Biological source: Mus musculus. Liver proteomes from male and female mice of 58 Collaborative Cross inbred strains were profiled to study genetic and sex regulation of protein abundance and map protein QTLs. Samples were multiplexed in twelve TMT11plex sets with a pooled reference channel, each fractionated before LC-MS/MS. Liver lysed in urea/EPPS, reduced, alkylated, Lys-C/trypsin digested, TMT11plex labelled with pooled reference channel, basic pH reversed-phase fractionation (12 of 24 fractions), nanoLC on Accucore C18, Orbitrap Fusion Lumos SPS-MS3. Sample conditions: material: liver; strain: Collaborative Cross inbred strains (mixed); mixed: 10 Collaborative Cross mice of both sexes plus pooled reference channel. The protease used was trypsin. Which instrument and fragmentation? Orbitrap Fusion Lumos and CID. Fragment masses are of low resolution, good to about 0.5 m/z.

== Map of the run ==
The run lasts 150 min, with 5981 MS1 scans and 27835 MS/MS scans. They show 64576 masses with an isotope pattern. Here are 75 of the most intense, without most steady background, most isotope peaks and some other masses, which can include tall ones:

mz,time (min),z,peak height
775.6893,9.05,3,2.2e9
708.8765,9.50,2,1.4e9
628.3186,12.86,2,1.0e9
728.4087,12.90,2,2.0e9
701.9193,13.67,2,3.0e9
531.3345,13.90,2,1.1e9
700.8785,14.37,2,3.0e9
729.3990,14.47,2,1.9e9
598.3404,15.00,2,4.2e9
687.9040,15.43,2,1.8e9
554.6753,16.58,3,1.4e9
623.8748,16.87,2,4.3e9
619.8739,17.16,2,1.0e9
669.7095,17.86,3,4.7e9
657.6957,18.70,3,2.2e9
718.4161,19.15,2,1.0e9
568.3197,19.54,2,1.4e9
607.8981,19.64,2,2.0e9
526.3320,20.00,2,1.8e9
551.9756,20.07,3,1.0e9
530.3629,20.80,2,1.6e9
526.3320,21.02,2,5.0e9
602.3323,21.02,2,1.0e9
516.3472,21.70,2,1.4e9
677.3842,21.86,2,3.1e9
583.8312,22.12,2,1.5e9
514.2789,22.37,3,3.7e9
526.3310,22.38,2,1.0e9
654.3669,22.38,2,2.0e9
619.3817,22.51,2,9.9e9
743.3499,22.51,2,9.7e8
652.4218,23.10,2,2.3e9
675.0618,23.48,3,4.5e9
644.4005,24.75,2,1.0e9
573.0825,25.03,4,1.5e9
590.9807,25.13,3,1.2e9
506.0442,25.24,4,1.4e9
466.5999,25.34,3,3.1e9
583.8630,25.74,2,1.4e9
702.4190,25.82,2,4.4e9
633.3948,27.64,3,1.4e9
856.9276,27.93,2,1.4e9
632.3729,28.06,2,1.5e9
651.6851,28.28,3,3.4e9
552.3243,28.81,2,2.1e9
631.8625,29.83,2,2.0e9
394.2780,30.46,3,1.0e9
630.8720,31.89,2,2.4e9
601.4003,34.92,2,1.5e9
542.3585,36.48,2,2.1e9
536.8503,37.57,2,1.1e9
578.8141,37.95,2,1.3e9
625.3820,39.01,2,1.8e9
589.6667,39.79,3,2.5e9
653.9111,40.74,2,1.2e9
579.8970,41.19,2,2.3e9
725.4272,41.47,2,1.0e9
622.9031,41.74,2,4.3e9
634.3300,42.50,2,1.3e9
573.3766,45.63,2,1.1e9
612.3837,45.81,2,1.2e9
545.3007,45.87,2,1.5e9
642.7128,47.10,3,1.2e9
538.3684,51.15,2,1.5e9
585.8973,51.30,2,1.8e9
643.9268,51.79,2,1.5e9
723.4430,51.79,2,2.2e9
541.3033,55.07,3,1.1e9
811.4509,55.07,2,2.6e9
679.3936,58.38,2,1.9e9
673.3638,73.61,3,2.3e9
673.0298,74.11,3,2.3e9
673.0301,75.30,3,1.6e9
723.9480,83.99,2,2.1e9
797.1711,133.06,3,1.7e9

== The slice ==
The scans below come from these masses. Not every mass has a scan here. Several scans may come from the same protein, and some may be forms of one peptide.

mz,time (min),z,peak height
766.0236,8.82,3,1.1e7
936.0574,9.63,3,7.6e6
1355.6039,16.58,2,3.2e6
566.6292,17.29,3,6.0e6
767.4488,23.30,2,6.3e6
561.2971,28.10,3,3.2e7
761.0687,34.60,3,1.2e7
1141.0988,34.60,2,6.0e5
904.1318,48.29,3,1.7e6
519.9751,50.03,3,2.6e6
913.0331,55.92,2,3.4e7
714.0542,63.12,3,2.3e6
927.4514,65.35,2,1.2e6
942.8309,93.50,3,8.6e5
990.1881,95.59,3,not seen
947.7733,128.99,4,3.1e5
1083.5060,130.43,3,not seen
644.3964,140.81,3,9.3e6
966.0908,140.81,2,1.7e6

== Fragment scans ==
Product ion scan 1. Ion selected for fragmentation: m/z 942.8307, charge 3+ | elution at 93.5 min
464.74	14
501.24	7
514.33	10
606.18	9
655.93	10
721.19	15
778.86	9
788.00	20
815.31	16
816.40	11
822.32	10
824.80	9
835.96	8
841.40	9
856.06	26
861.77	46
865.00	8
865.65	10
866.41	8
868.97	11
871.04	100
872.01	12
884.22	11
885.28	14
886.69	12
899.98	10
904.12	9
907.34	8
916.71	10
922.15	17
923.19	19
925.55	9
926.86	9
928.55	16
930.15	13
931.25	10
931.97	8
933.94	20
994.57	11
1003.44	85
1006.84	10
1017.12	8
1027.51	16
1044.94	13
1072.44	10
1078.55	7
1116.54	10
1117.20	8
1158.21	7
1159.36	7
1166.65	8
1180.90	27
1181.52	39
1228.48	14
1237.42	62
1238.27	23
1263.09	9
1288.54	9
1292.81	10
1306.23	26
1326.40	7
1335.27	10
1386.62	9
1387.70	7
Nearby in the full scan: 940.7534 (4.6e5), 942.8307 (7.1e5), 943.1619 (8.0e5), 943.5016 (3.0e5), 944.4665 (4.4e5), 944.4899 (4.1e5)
Rank 1: (+229.16)-AAEAGADLVMLDNFK(+229.16)PEELHPT
Est. probability: 0.99
Protein: Nicotinate-nucleotide pyrophosphorylase [carboxylating] (Qprt, Q91X91)
Annotation:
871.04,b20+++
1003.44,b15++
1237.42,b19++
1180.90,b18++
815.31,b7
1027.51,b9
928.55,b8
822.32,y7
1006.84,y15++
1116.54,b17++
1386.62,b12
778.86,y11++
501.24,b3
1387.70,b12 iso1

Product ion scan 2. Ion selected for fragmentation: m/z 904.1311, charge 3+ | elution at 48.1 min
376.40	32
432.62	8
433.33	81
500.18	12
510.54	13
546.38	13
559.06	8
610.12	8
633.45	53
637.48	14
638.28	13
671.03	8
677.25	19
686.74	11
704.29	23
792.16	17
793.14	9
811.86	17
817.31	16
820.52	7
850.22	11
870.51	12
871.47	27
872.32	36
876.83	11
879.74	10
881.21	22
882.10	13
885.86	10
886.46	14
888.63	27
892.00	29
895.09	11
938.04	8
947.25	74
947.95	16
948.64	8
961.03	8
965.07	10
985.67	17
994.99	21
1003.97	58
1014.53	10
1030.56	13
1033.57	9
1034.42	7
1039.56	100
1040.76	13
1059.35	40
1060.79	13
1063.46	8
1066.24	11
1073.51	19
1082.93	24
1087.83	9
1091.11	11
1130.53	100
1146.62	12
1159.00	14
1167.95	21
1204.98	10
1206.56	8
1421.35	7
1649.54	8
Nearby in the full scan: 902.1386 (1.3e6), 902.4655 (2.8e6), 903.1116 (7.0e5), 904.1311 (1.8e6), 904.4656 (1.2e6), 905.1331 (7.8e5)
Rank 1: (+229.16)-TSGSDDPGLSSSTDSAQALASLGK(+229.16)
Est. probability: 0.99
Protein: EH domain-binding protein 1 (Ehbp1, Q69ZW3)
Annotation:
1130.53,b22-H2O++
1039.56,b20++
433.33,y2
947.25,b18++
1003.97,b19++
633.45,y4
1059.35,b9
376.40,y1
871.47,y7-NH3 or b7-H2O
888.63,y7
1082.93,b21++
704.29,y5
1167.95,b23++
994.99,b19-H2O++
677.25,b5
792.16,b6
817.31,y6 or y15-H2O++
1159.00,b23-H2O++
1030.56,b20-H2O++
546.38,y3
870.51,y7-H2O
1146.62,b10
793.14,b6 iso1
1087.83,y9
1421.35,b13

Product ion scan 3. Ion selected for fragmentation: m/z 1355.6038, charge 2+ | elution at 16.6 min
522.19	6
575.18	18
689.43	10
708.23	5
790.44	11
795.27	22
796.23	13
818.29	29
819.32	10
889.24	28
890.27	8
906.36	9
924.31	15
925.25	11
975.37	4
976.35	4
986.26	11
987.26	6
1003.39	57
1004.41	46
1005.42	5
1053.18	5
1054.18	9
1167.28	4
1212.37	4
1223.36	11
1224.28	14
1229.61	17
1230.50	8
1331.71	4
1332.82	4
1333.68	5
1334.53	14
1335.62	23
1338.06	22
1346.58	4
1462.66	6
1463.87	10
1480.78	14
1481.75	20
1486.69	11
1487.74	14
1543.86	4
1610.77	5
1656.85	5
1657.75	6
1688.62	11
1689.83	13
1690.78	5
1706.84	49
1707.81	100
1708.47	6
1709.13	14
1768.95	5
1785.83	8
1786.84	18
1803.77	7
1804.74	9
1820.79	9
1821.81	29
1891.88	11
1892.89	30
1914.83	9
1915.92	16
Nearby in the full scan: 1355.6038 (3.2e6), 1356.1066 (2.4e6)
Rank 1: (+229.16)-ESENEANPEEQGLEESGEEFAR selected as M+1
Est. probability: 0.98
Protein: Protein Noxp20 (Fam114a1, Q9D281)
Annotation:
1003.39,b7
1706.84,y15
1004.41,b7 iso1
818.29,b5
889.24,b6
795.27,y7
575.18,b3
1229.61,b9
924.31,y8
1334.53,y12-NH3
1480.78,y13
796.23,y7 iso1
1486.69,b11
925.25,y8 iso1
790.44,a5
1223.36,y11
1891.88,y17
1688.62,y15-H2O
986.26,b7-NH3
819.32,b5 iso1
689.43,b4
906.36,y8-H2O
1820.79,y16
1804.74,y16-NH3 iso1
1914.83,b15
1785.83,b14
1230.50,b9 iso1
890.27,b6 iso1
1803.77,y16-NH3
522.19,y4
987.26,b7-NH3 iso1
1462.66,y13-H2O
1657.75,b13 iso1
708.23,y6
1053.18,y9
1656.85,b13
1333.68,y12-H2O
975.37,a7
1212.37,b9-NH3

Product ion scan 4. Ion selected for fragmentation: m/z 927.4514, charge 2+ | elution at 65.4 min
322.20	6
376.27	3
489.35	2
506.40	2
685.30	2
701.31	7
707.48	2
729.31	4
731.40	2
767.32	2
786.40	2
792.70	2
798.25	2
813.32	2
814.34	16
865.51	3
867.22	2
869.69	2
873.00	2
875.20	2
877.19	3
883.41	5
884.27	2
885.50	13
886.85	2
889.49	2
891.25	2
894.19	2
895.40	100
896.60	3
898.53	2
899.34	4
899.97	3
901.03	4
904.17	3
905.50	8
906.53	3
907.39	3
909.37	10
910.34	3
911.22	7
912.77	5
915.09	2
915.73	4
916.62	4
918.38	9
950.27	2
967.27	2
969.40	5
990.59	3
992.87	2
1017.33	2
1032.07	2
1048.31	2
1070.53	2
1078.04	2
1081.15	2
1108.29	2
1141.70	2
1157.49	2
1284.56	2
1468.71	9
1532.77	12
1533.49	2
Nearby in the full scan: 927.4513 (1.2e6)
Rank 1: (+229.16)-YLGGSM(+15.99)DLSTFDFR
Est. probability: 0.90
Protein: Methyl-CpG-binding domain protein 3 (Mbd3, Q9Z2D8)
Annotation:
885.50,y7
1532.77,b12
918.38,p-H2O++
322.20,y2
969.40,b7
707.48,b5
506.40,b2
685.30,y5

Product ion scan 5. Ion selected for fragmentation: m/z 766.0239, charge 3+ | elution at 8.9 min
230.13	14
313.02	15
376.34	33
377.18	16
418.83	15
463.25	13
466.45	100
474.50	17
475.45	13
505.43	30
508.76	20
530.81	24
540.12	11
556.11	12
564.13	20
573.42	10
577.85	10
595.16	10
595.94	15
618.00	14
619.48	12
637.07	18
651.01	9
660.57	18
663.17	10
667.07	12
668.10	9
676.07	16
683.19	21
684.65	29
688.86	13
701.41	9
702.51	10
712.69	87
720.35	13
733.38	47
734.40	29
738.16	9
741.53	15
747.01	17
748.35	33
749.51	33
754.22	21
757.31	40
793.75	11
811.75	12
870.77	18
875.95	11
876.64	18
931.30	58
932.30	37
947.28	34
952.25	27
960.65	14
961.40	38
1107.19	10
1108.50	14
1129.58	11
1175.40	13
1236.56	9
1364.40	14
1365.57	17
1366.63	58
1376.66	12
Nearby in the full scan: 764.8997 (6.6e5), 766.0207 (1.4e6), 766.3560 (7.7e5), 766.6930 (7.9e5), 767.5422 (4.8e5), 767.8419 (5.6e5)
Rank 1: (+229.16)-TEESAEAC(+57.02)EEPEDDVK(+229.16)
Est. probability: 0.99
Protein: ATP-dependent RNA helicase DDX18 (Ddx18, Q8K363)
Annotation:
466.45,y6++
931.30,y6
932.30,y6 iso1
947.28,b7
376.34,y1
530.81,y7++
683.19,b10++
1365.57,b10
595.16,y8++
1236.56,b9

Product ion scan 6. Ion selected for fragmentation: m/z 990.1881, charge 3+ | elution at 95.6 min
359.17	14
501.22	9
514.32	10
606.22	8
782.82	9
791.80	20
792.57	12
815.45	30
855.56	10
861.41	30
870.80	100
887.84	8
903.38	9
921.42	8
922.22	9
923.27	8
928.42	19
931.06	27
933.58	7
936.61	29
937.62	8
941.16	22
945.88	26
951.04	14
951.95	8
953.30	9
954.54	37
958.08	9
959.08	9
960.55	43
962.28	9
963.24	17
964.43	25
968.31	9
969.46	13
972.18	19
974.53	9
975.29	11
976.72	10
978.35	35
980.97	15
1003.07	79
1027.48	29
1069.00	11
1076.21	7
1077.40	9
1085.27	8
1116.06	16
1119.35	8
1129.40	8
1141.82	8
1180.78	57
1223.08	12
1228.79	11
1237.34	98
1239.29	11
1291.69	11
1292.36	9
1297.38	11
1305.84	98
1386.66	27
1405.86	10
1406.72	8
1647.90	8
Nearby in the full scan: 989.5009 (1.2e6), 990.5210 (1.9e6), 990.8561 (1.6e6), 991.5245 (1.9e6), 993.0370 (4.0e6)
Relative to scan 1, the neutral mass is about 142.07 Da heavier. Shared peaks include that scan's b8, b9, b12, b15++, b17++, b18++, b19++ and b20+++. Shifted by that mass, divided by the ion's charge: that scan's y7 to 964.43 (y9 here), y15++ to 1077.40 (y17++ here).
Rank 1: (+229.16)-AAEAGADLVMLDNFK(+229.16)PEELHPTAA
Est. probability: 0.90
Protein: Nicotinate-nucleotide pyrophosphorylase [carboxylating] (Qprt, Q91X91)
Annotation:
870.80,b20+++
1237.34,b19++
1305.84,b20++
1003.07,b15++
1180.78,b18++
960.55,b23+++
815.45,b7 or b14-H2O++
1027.48,b9
1386.66,b12
964.43,y9
791.80,y12++
928.42,b8
1116.06,b17++
359.17,y4
501.22,b3
903.38,b21+++
1077.40,y17++
1647.90,b14

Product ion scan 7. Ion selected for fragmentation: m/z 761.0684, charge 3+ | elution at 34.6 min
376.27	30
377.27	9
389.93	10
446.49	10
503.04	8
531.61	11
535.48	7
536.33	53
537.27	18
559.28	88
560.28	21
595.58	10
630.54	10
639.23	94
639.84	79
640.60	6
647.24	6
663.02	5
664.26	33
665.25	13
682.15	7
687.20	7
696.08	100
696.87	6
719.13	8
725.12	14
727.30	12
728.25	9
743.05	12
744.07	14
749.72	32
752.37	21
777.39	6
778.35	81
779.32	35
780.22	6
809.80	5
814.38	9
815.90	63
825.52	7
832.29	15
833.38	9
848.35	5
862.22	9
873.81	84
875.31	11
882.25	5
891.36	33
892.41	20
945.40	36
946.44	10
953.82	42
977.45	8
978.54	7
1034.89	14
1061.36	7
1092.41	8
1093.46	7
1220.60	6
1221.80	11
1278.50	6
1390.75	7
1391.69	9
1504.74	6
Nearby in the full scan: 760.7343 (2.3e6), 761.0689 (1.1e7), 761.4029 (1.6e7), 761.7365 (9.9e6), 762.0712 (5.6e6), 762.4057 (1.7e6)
Rank 1: (+229.16)-ETVPASYDQGLLNQC(+57.02)K(+229.16)
Est. probability: 0.99
Protein: Glutathione hydrolase 5 proenzyme (Ggt5, Q9Z2A9)
Annotation:
696.08,b11++
639.23,b10++
559.28,b3
873.81,b14++
778.35,y4
536.33,y2
953.82,b15++
779.32,y4 iso1
891.36,y5
664.26,y3
376.27,y1
560.28,b3 iso1
752.37,b12++
892.41,y5 iso1
537.27,y2 iso1
665.25,y3 iso1
727.30,b5
595.58,y8++
446.49,y5++
630.54,b10-H2O++
389.93,y4++
814.38,b6
862.22,y13++
377.27,y1 iso1
503.04,y6++
977.45,b7
1092.41,b8
1390.75,b11
647.24,y3-NH3
1220.60,b9

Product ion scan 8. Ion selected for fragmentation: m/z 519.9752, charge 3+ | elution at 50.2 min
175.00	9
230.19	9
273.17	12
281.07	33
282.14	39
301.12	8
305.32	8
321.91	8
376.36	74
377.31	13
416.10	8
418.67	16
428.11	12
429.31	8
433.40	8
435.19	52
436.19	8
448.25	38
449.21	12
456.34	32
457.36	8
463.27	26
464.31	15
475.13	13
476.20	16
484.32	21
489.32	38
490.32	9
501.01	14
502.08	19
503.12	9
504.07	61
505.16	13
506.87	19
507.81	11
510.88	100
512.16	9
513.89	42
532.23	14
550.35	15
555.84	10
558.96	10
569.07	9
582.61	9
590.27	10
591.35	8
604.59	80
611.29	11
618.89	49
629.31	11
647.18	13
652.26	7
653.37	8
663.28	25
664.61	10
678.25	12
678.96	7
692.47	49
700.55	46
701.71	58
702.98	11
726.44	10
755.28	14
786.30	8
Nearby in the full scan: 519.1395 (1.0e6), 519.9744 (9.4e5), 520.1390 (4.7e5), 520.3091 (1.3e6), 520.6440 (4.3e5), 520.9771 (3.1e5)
Rank 1: (+229.16)-AFPPLREPVFR
Est. probability: 0.85
Protein: Small ribosomal subunit protein mS23 (Mrps23, Q8VE22)
Annotation:
618.89,b9++
692.47,b10++
513.89,p-H2O+++
448.25,b2
456.34,b6++
647.18,y5
273.17,a1 or b3++
449.21,b2 iso1
629.31,y10++ or y5-H2O
555.84,y9++
175.00,y1
301.12,b1
305.32,y2-NH3

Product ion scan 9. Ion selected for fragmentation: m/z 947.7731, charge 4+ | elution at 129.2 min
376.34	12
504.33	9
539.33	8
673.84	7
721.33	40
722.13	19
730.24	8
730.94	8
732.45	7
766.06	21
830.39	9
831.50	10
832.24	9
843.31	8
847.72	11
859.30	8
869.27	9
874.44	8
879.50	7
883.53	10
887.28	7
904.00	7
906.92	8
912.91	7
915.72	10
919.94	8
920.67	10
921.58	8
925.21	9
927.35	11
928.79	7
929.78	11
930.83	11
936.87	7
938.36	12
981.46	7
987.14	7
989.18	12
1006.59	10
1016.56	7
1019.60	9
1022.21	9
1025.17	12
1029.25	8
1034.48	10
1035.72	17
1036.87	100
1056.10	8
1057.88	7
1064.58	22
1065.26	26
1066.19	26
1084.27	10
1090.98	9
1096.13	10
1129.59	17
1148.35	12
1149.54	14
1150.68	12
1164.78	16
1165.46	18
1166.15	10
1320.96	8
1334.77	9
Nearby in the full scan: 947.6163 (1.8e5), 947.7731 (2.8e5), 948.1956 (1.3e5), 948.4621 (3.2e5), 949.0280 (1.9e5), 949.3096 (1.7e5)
Rank 1: (+229.16)-PVLPALTINPTIAEGPSPTSEGASEANLVDLQK(+229.16)
Est. probability: 0.90
Protein: Dual specificity mitogen-activated protein kinase kinase 2 (Map2k2, Q63932)
Annotation:
1036.87,y18++
721.33,b12-H2O++
1065.26,y19++
1165.46,y21++
1129.59,y8 or y20++
376.34,y1
1034.48,b8
831.50,y5
1006.59,a8
504.33,y2
539.33,b3
1320.96,y24++ or b25-H2O++
1056.10,y19-H2O++
732.45,y4
1016.56,b8-H2O

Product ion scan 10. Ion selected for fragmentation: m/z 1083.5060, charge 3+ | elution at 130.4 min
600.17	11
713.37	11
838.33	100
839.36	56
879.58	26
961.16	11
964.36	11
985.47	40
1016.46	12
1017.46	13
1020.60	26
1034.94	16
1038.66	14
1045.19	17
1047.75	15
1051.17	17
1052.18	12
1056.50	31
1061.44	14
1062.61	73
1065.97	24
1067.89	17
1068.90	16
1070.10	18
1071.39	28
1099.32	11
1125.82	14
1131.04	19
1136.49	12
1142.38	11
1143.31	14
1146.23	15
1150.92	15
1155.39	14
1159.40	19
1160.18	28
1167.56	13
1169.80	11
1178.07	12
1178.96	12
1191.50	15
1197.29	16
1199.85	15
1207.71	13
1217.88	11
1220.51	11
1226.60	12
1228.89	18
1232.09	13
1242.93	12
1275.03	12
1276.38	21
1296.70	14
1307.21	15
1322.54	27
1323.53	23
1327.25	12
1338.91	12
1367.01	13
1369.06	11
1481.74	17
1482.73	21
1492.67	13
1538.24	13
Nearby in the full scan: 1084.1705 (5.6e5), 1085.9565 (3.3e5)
Rank 1: (+229.16)-IEQLC(+57.02)SGAAYC(+57.02)QFM(+15.99)DMLFPGC(+57.02)VHLR
Est. probability: 0.45
Close rivals: (+229.16)-IEQLC(+57.02)SGAAYC(+57.02)QFMDM(+15.99)LFPGC(+57.02)VHLR (0.40)
These differ only in where the modification sits.
Protein: Microtubule-associated protein RP/EB family member 3 (Mapre3, Q6PER3)
Annotation (best match):
838.33,y7
839.36,y7 iso1
985.47,y8
1322.54,b10
879.58,b13++
1323.53,b10 iso1
1482.73,b11
1159.40,b9
1017.46,b7
713.37,b4
600.17,b3

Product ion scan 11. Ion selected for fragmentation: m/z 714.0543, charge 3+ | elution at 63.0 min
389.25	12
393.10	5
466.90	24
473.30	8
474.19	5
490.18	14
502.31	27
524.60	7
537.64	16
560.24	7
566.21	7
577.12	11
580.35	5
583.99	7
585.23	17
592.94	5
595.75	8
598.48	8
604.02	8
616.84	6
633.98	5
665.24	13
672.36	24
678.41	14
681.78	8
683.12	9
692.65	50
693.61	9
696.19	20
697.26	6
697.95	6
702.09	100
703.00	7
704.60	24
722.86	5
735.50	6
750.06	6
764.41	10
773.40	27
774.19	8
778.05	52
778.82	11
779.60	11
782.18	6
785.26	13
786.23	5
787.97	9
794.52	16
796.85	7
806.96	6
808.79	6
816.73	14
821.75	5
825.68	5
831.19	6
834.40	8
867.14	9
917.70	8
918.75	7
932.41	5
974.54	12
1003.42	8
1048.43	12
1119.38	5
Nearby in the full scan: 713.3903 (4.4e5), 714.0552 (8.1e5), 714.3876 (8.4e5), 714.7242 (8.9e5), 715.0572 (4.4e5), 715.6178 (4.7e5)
Rank 1: (+229.16)-TINNLFAAGTETTSTTLR
Est. probability: 0.90
Protein: Cytochrome P450 2C39 (Cyp2c39, P56656) (or a close relative)
Annotation:
773.40,b13-H2O++
672.36,b4
678.41,y6 or y13++
490.18,y4
785.26,b5
389.25,y3
974.54,b17-H2O++
779.60,y7
577.12,y5
1003.42,b7
473.30,y4-NH3
616.84,b10++
786.23,b5 iso1
932.41,b6

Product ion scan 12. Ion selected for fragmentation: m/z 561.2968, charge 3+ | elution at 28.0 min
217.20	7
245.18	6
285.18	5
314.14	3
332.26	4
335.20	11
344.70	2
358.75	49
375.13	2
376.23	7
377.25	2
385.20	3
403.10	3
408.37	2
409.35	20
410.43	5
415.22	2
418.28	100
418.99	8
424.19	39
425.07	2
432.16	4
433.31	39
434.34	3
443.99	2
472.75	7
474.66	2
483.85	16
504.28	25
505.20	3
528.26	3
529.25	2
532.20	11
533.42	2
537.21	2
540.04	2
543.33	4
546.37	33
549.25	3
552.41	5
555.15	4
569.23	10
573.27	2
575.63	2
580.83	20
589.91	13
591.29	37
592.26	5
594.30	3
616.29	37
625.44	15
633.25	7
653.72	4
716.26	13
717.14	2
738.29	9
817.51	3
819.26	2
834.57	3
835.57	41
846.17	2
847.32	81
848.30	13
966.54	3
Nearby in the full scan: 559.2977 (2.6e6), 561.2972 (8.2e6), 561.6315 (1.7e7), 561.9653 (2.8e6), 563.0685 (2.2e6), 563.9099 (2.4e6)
Rank 1: (+229.16)-SDHFMPFSAGK(+229.16)
Est. probability: 0.99
Protein: Cytochrome P450 2C39 (Cyp2c39, P56656)
Annotation:
418.28,y6++
847.32,b5
358.75,b4++
835.57,y6
424.19,b5++
433.31,y2
616.29,b9-H2O++
591.29,y4
546.37,b7++
504.28,y3
409.35,y6-H2O++
580.83,b8-H2O++
483.85,y7++
625.44,b9++
589.91,b8++
848.30,b5 iso1
716.26,b4
569.23,b3
738.29,y5
472.75,b6++
376.23,y1
592.26,y4 iso1
285.18,b3++
432.16,b2
653.72,b10++
434.34,y2 iso1
505.20,y3 iso1
966.54,y7
377.25,y1 iso1
717.14,b4 iso1

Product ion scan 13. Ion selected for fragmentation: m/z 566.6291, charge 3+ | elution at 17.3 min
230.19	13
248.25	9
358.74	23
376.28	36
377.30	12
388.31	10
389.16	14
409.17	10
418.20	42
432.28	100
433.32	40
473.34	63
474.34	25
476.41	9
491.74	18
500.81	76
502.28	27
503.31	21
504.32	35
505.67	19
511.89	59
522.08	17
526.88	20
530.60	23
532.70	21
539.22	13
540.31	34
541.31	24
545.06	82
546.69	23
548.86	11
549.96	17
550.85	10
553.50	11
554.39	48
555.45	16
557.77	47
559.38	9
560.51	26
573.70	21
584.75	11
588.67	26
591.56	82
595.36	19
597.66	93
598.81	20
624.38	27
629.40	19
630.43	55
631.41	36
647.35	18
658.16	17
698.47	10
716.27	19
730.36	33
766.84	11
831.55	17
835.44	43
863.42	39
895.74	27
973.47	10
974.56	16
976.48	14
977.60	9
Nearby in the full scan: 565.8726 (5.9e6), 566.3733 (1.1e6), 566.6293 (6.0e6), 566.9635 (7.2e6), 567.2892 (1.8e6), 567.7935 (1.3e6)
Compared with scan 12, the neutral mass is about 16.00 Da heavier. The peaks in common include scan 12's b4++, y1, y2, y3, y4, y6 and y6++. Moved by the same mass, divided by the ion's charge: scan 12's b5 to 863.42, b7++ to 554.39, b8++ to 597.66, y7++ to 491.74.
Rank 1: (+229.16)-SDHFM(+15.99)PFSAGK(+229.16)
Est. probability: 0.99
Protein: Cytochrome P450 2C39 (Cyp2c39, P56656)
Annotation:
432.28,b2 or b5++
597.66,b8++
591.56,y4
554.39,b7++
835.44,y6
418.20,y6++
433.32,y2
863.42,b5
376.28,y1
504.32,y3
358.74,b4++
491.74,y7++
377.30,y1 iso1

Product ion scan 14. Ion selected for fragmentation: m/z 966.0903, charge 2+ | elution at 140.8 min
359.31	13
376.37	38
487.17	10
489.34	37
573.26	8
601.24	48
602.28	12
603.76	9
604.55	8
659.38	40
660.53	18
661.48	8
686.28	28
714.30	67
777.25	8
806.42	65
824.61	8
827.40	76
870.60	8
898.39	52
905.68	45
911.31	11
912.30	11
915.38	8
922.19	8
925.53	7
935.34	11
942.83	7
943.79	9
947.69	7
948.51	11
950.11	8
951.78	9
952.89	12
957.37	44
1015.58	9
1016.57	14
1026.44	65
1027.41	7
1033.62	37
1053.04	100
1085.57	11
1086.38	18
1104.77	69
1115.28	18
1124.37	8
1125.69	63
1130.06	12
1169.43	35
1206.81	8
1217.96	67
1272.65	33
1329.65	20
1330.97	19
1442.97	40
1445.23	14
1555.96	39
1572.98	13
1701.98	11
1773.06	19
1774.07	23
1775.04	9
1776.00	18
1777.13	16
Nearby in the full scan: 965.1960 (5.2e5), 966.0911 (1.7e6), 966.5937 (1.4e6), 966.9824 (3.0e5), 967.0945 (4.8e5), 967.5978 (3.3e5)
Rank 1: (+229.16)-EQNILAQVFGILK(+229.16)
Est. probability: 0.99
Protein: Inositol 1,4,5-trisphosphate-gated calcium channel ITPR2 (Itpr2, Q9Z329)
Annotation:
827.40,b5
1104.77,y8
714.30,b4
1217.96,y9
806.42,y5
1026.44,b7
1125.69,b8
898.39,b6
601.24,b3
905.68,y6
957.37,p-H2O++
1442.97,b11
659.38,y4
1555.96,b12
376.37,y1
489.34,y2
1033.62,y7
1272.65,b9
686.28,a4
1329.65,b10
1330.97,y10
660.53,y4 iso1
1016.57,y7-NH3
1572.98,y12
359.31,b1
487.17,b2
1015.58,y7-H2O
573.26,a3
870.60,a6
1027.41,b7 iso1

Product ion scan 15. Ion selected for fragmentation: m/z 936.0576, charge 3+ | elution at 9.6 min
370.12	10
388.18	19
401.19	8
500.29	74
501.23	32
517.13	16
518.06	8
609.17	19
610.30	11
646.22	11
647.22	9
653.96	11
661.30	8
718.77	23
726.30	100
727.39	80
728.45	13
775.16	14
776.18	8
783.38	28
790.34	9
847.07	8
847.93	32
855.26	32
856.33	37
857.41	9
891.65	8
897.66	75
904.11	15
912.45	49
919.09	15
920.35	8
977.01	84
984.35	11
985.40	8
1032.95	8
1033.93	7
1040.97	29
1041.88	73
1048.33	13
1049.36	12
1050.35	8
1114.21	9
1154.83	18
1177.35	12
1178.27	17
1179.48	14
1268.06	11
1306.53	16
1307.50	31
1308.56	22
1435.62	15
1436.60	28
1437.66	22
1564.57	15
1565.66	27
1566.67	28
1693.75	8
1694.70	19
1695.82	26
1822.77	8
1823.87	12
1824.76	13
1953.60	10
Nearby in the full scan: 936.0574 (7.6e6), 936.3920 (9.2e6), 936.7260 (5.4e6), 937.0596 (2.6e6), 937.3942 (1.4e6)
Rank 1: (+229.16)-AC(+57.02)AEEEEEEEEEEEEPEPERV
Est. probability: 0.99
Protein: Methyl-CpG-binding domain protein 3 (Mbd3, Q9Z2D8)
Annotation:
726.30,y6
500.29,y4
855.26,y7
501.23,y4 iso1
1040.97,b15++
718.77,b10++
1306.53,b9
1564.57,b11
1435.62,b10
1048.33,b7
1177.35,b8
984.35,y8
653.96,b9++
790.34,b5
985.40,y8 iso1
661.30,b4
847.07,b12++
1822.77,b13
1693.75,b12

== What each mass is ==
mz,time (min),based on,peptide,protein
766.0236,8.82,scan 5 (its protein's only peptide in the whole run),(+229.16)-TEESAEAC(+57.02)EEPEDDVK(+229.16),Ddx18 (rests on one peptide)
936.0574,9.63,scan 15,(+229.16)-AC(+57.02)AEEEEEEEEEEEEPEPERV,Mbd3
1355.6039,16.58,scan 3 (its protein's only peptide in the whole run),(+229.16)-ESENEANPEEQGLEESGEEFAR selected as M+1,Fam114a1 (rests on one peptide)
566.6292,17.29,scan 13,(+229.16)-SDHFM(+15.99)PFSAGK(+229.16),Cyp2c39
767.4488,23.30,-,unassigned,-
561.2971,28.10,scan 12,(+229.16)-SDHFMPFSAGK(+229.16),Cyp2c39
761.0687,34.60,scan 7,(+229.16)-ETVPASYDQGLLNQC(+57.02)K(+229.16),Ggt5
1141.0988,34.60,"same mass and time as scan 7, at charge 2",(+229.16)-ETVPASYDQGLLNQC(+57.02)K(+229.16),Ggt5
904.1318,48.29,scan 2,(+229.16)-TSGSDDPGLSSSTDSAQALASLGK(+229.16),Ehbp1
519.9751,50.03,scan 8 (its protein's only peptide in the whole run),(+229.16)-AFPPLREPVFR,Mrps23 (rests on one peptide)
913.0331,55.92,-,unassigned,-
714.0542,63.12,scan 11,(+229.16)-TINNLFAAGTETTSTTLR,Cyp2c39 (or a close relative)
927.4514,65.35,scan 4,(+229.16)-YLGGSM(+15.99)DLSTFDFR,Mbd3
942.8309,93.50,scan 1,(+229.16)-AAEAGADLVMLDNFK(+229.16)PEELHPT,Qprt
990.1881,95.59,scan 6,(+229.16)-AAEAGADLVMLDNFK(+229.16)PEELHPTAA,Qprt
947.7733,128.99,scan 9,(+229.16)-PVLPALTINPTIAEGPSPTSEGASEANLVDLQK(+229.16),Map2k2
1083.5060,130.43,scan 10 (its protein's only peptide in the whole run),(+229.16)-IEQLC(+57.02)SGAAYC(+57.02)QFM(+15.99)DMLFPGC(+57.02)VHLR (site uncertain),Mapre3 (rests on one peptide)
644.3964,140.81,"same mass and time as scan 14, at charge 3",(+229.16)-EQNILAQVFGILK(+229.16),Itpr2
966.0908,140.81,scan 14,(+229.16)-EQNILAQVFGILK(+229.16),Itpr2

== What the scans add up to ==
- Scans 1 and 6: 2 peptides of Nicotinate-nucleotide pyrophosphorylase [carboxylating] (Qprt, Q91X91). These scans cover residues 211-234 of its 299 residues.
- Scans 4 and 15: 2 peptides of Methyl-CpG-binding domain protein 3 (Mbd3, Q9Z2D8). These scans cover residues 52-65 and 265-285 of its 285 residues.
- Scans 11, 12 and 13: 2 peptides of Cytochrome P450 2C39 (Cyp2c39, P56656). These scans cover residues 290-307 and 422-432 of its 490 residues. 1 of the peptides could also come from a close relative.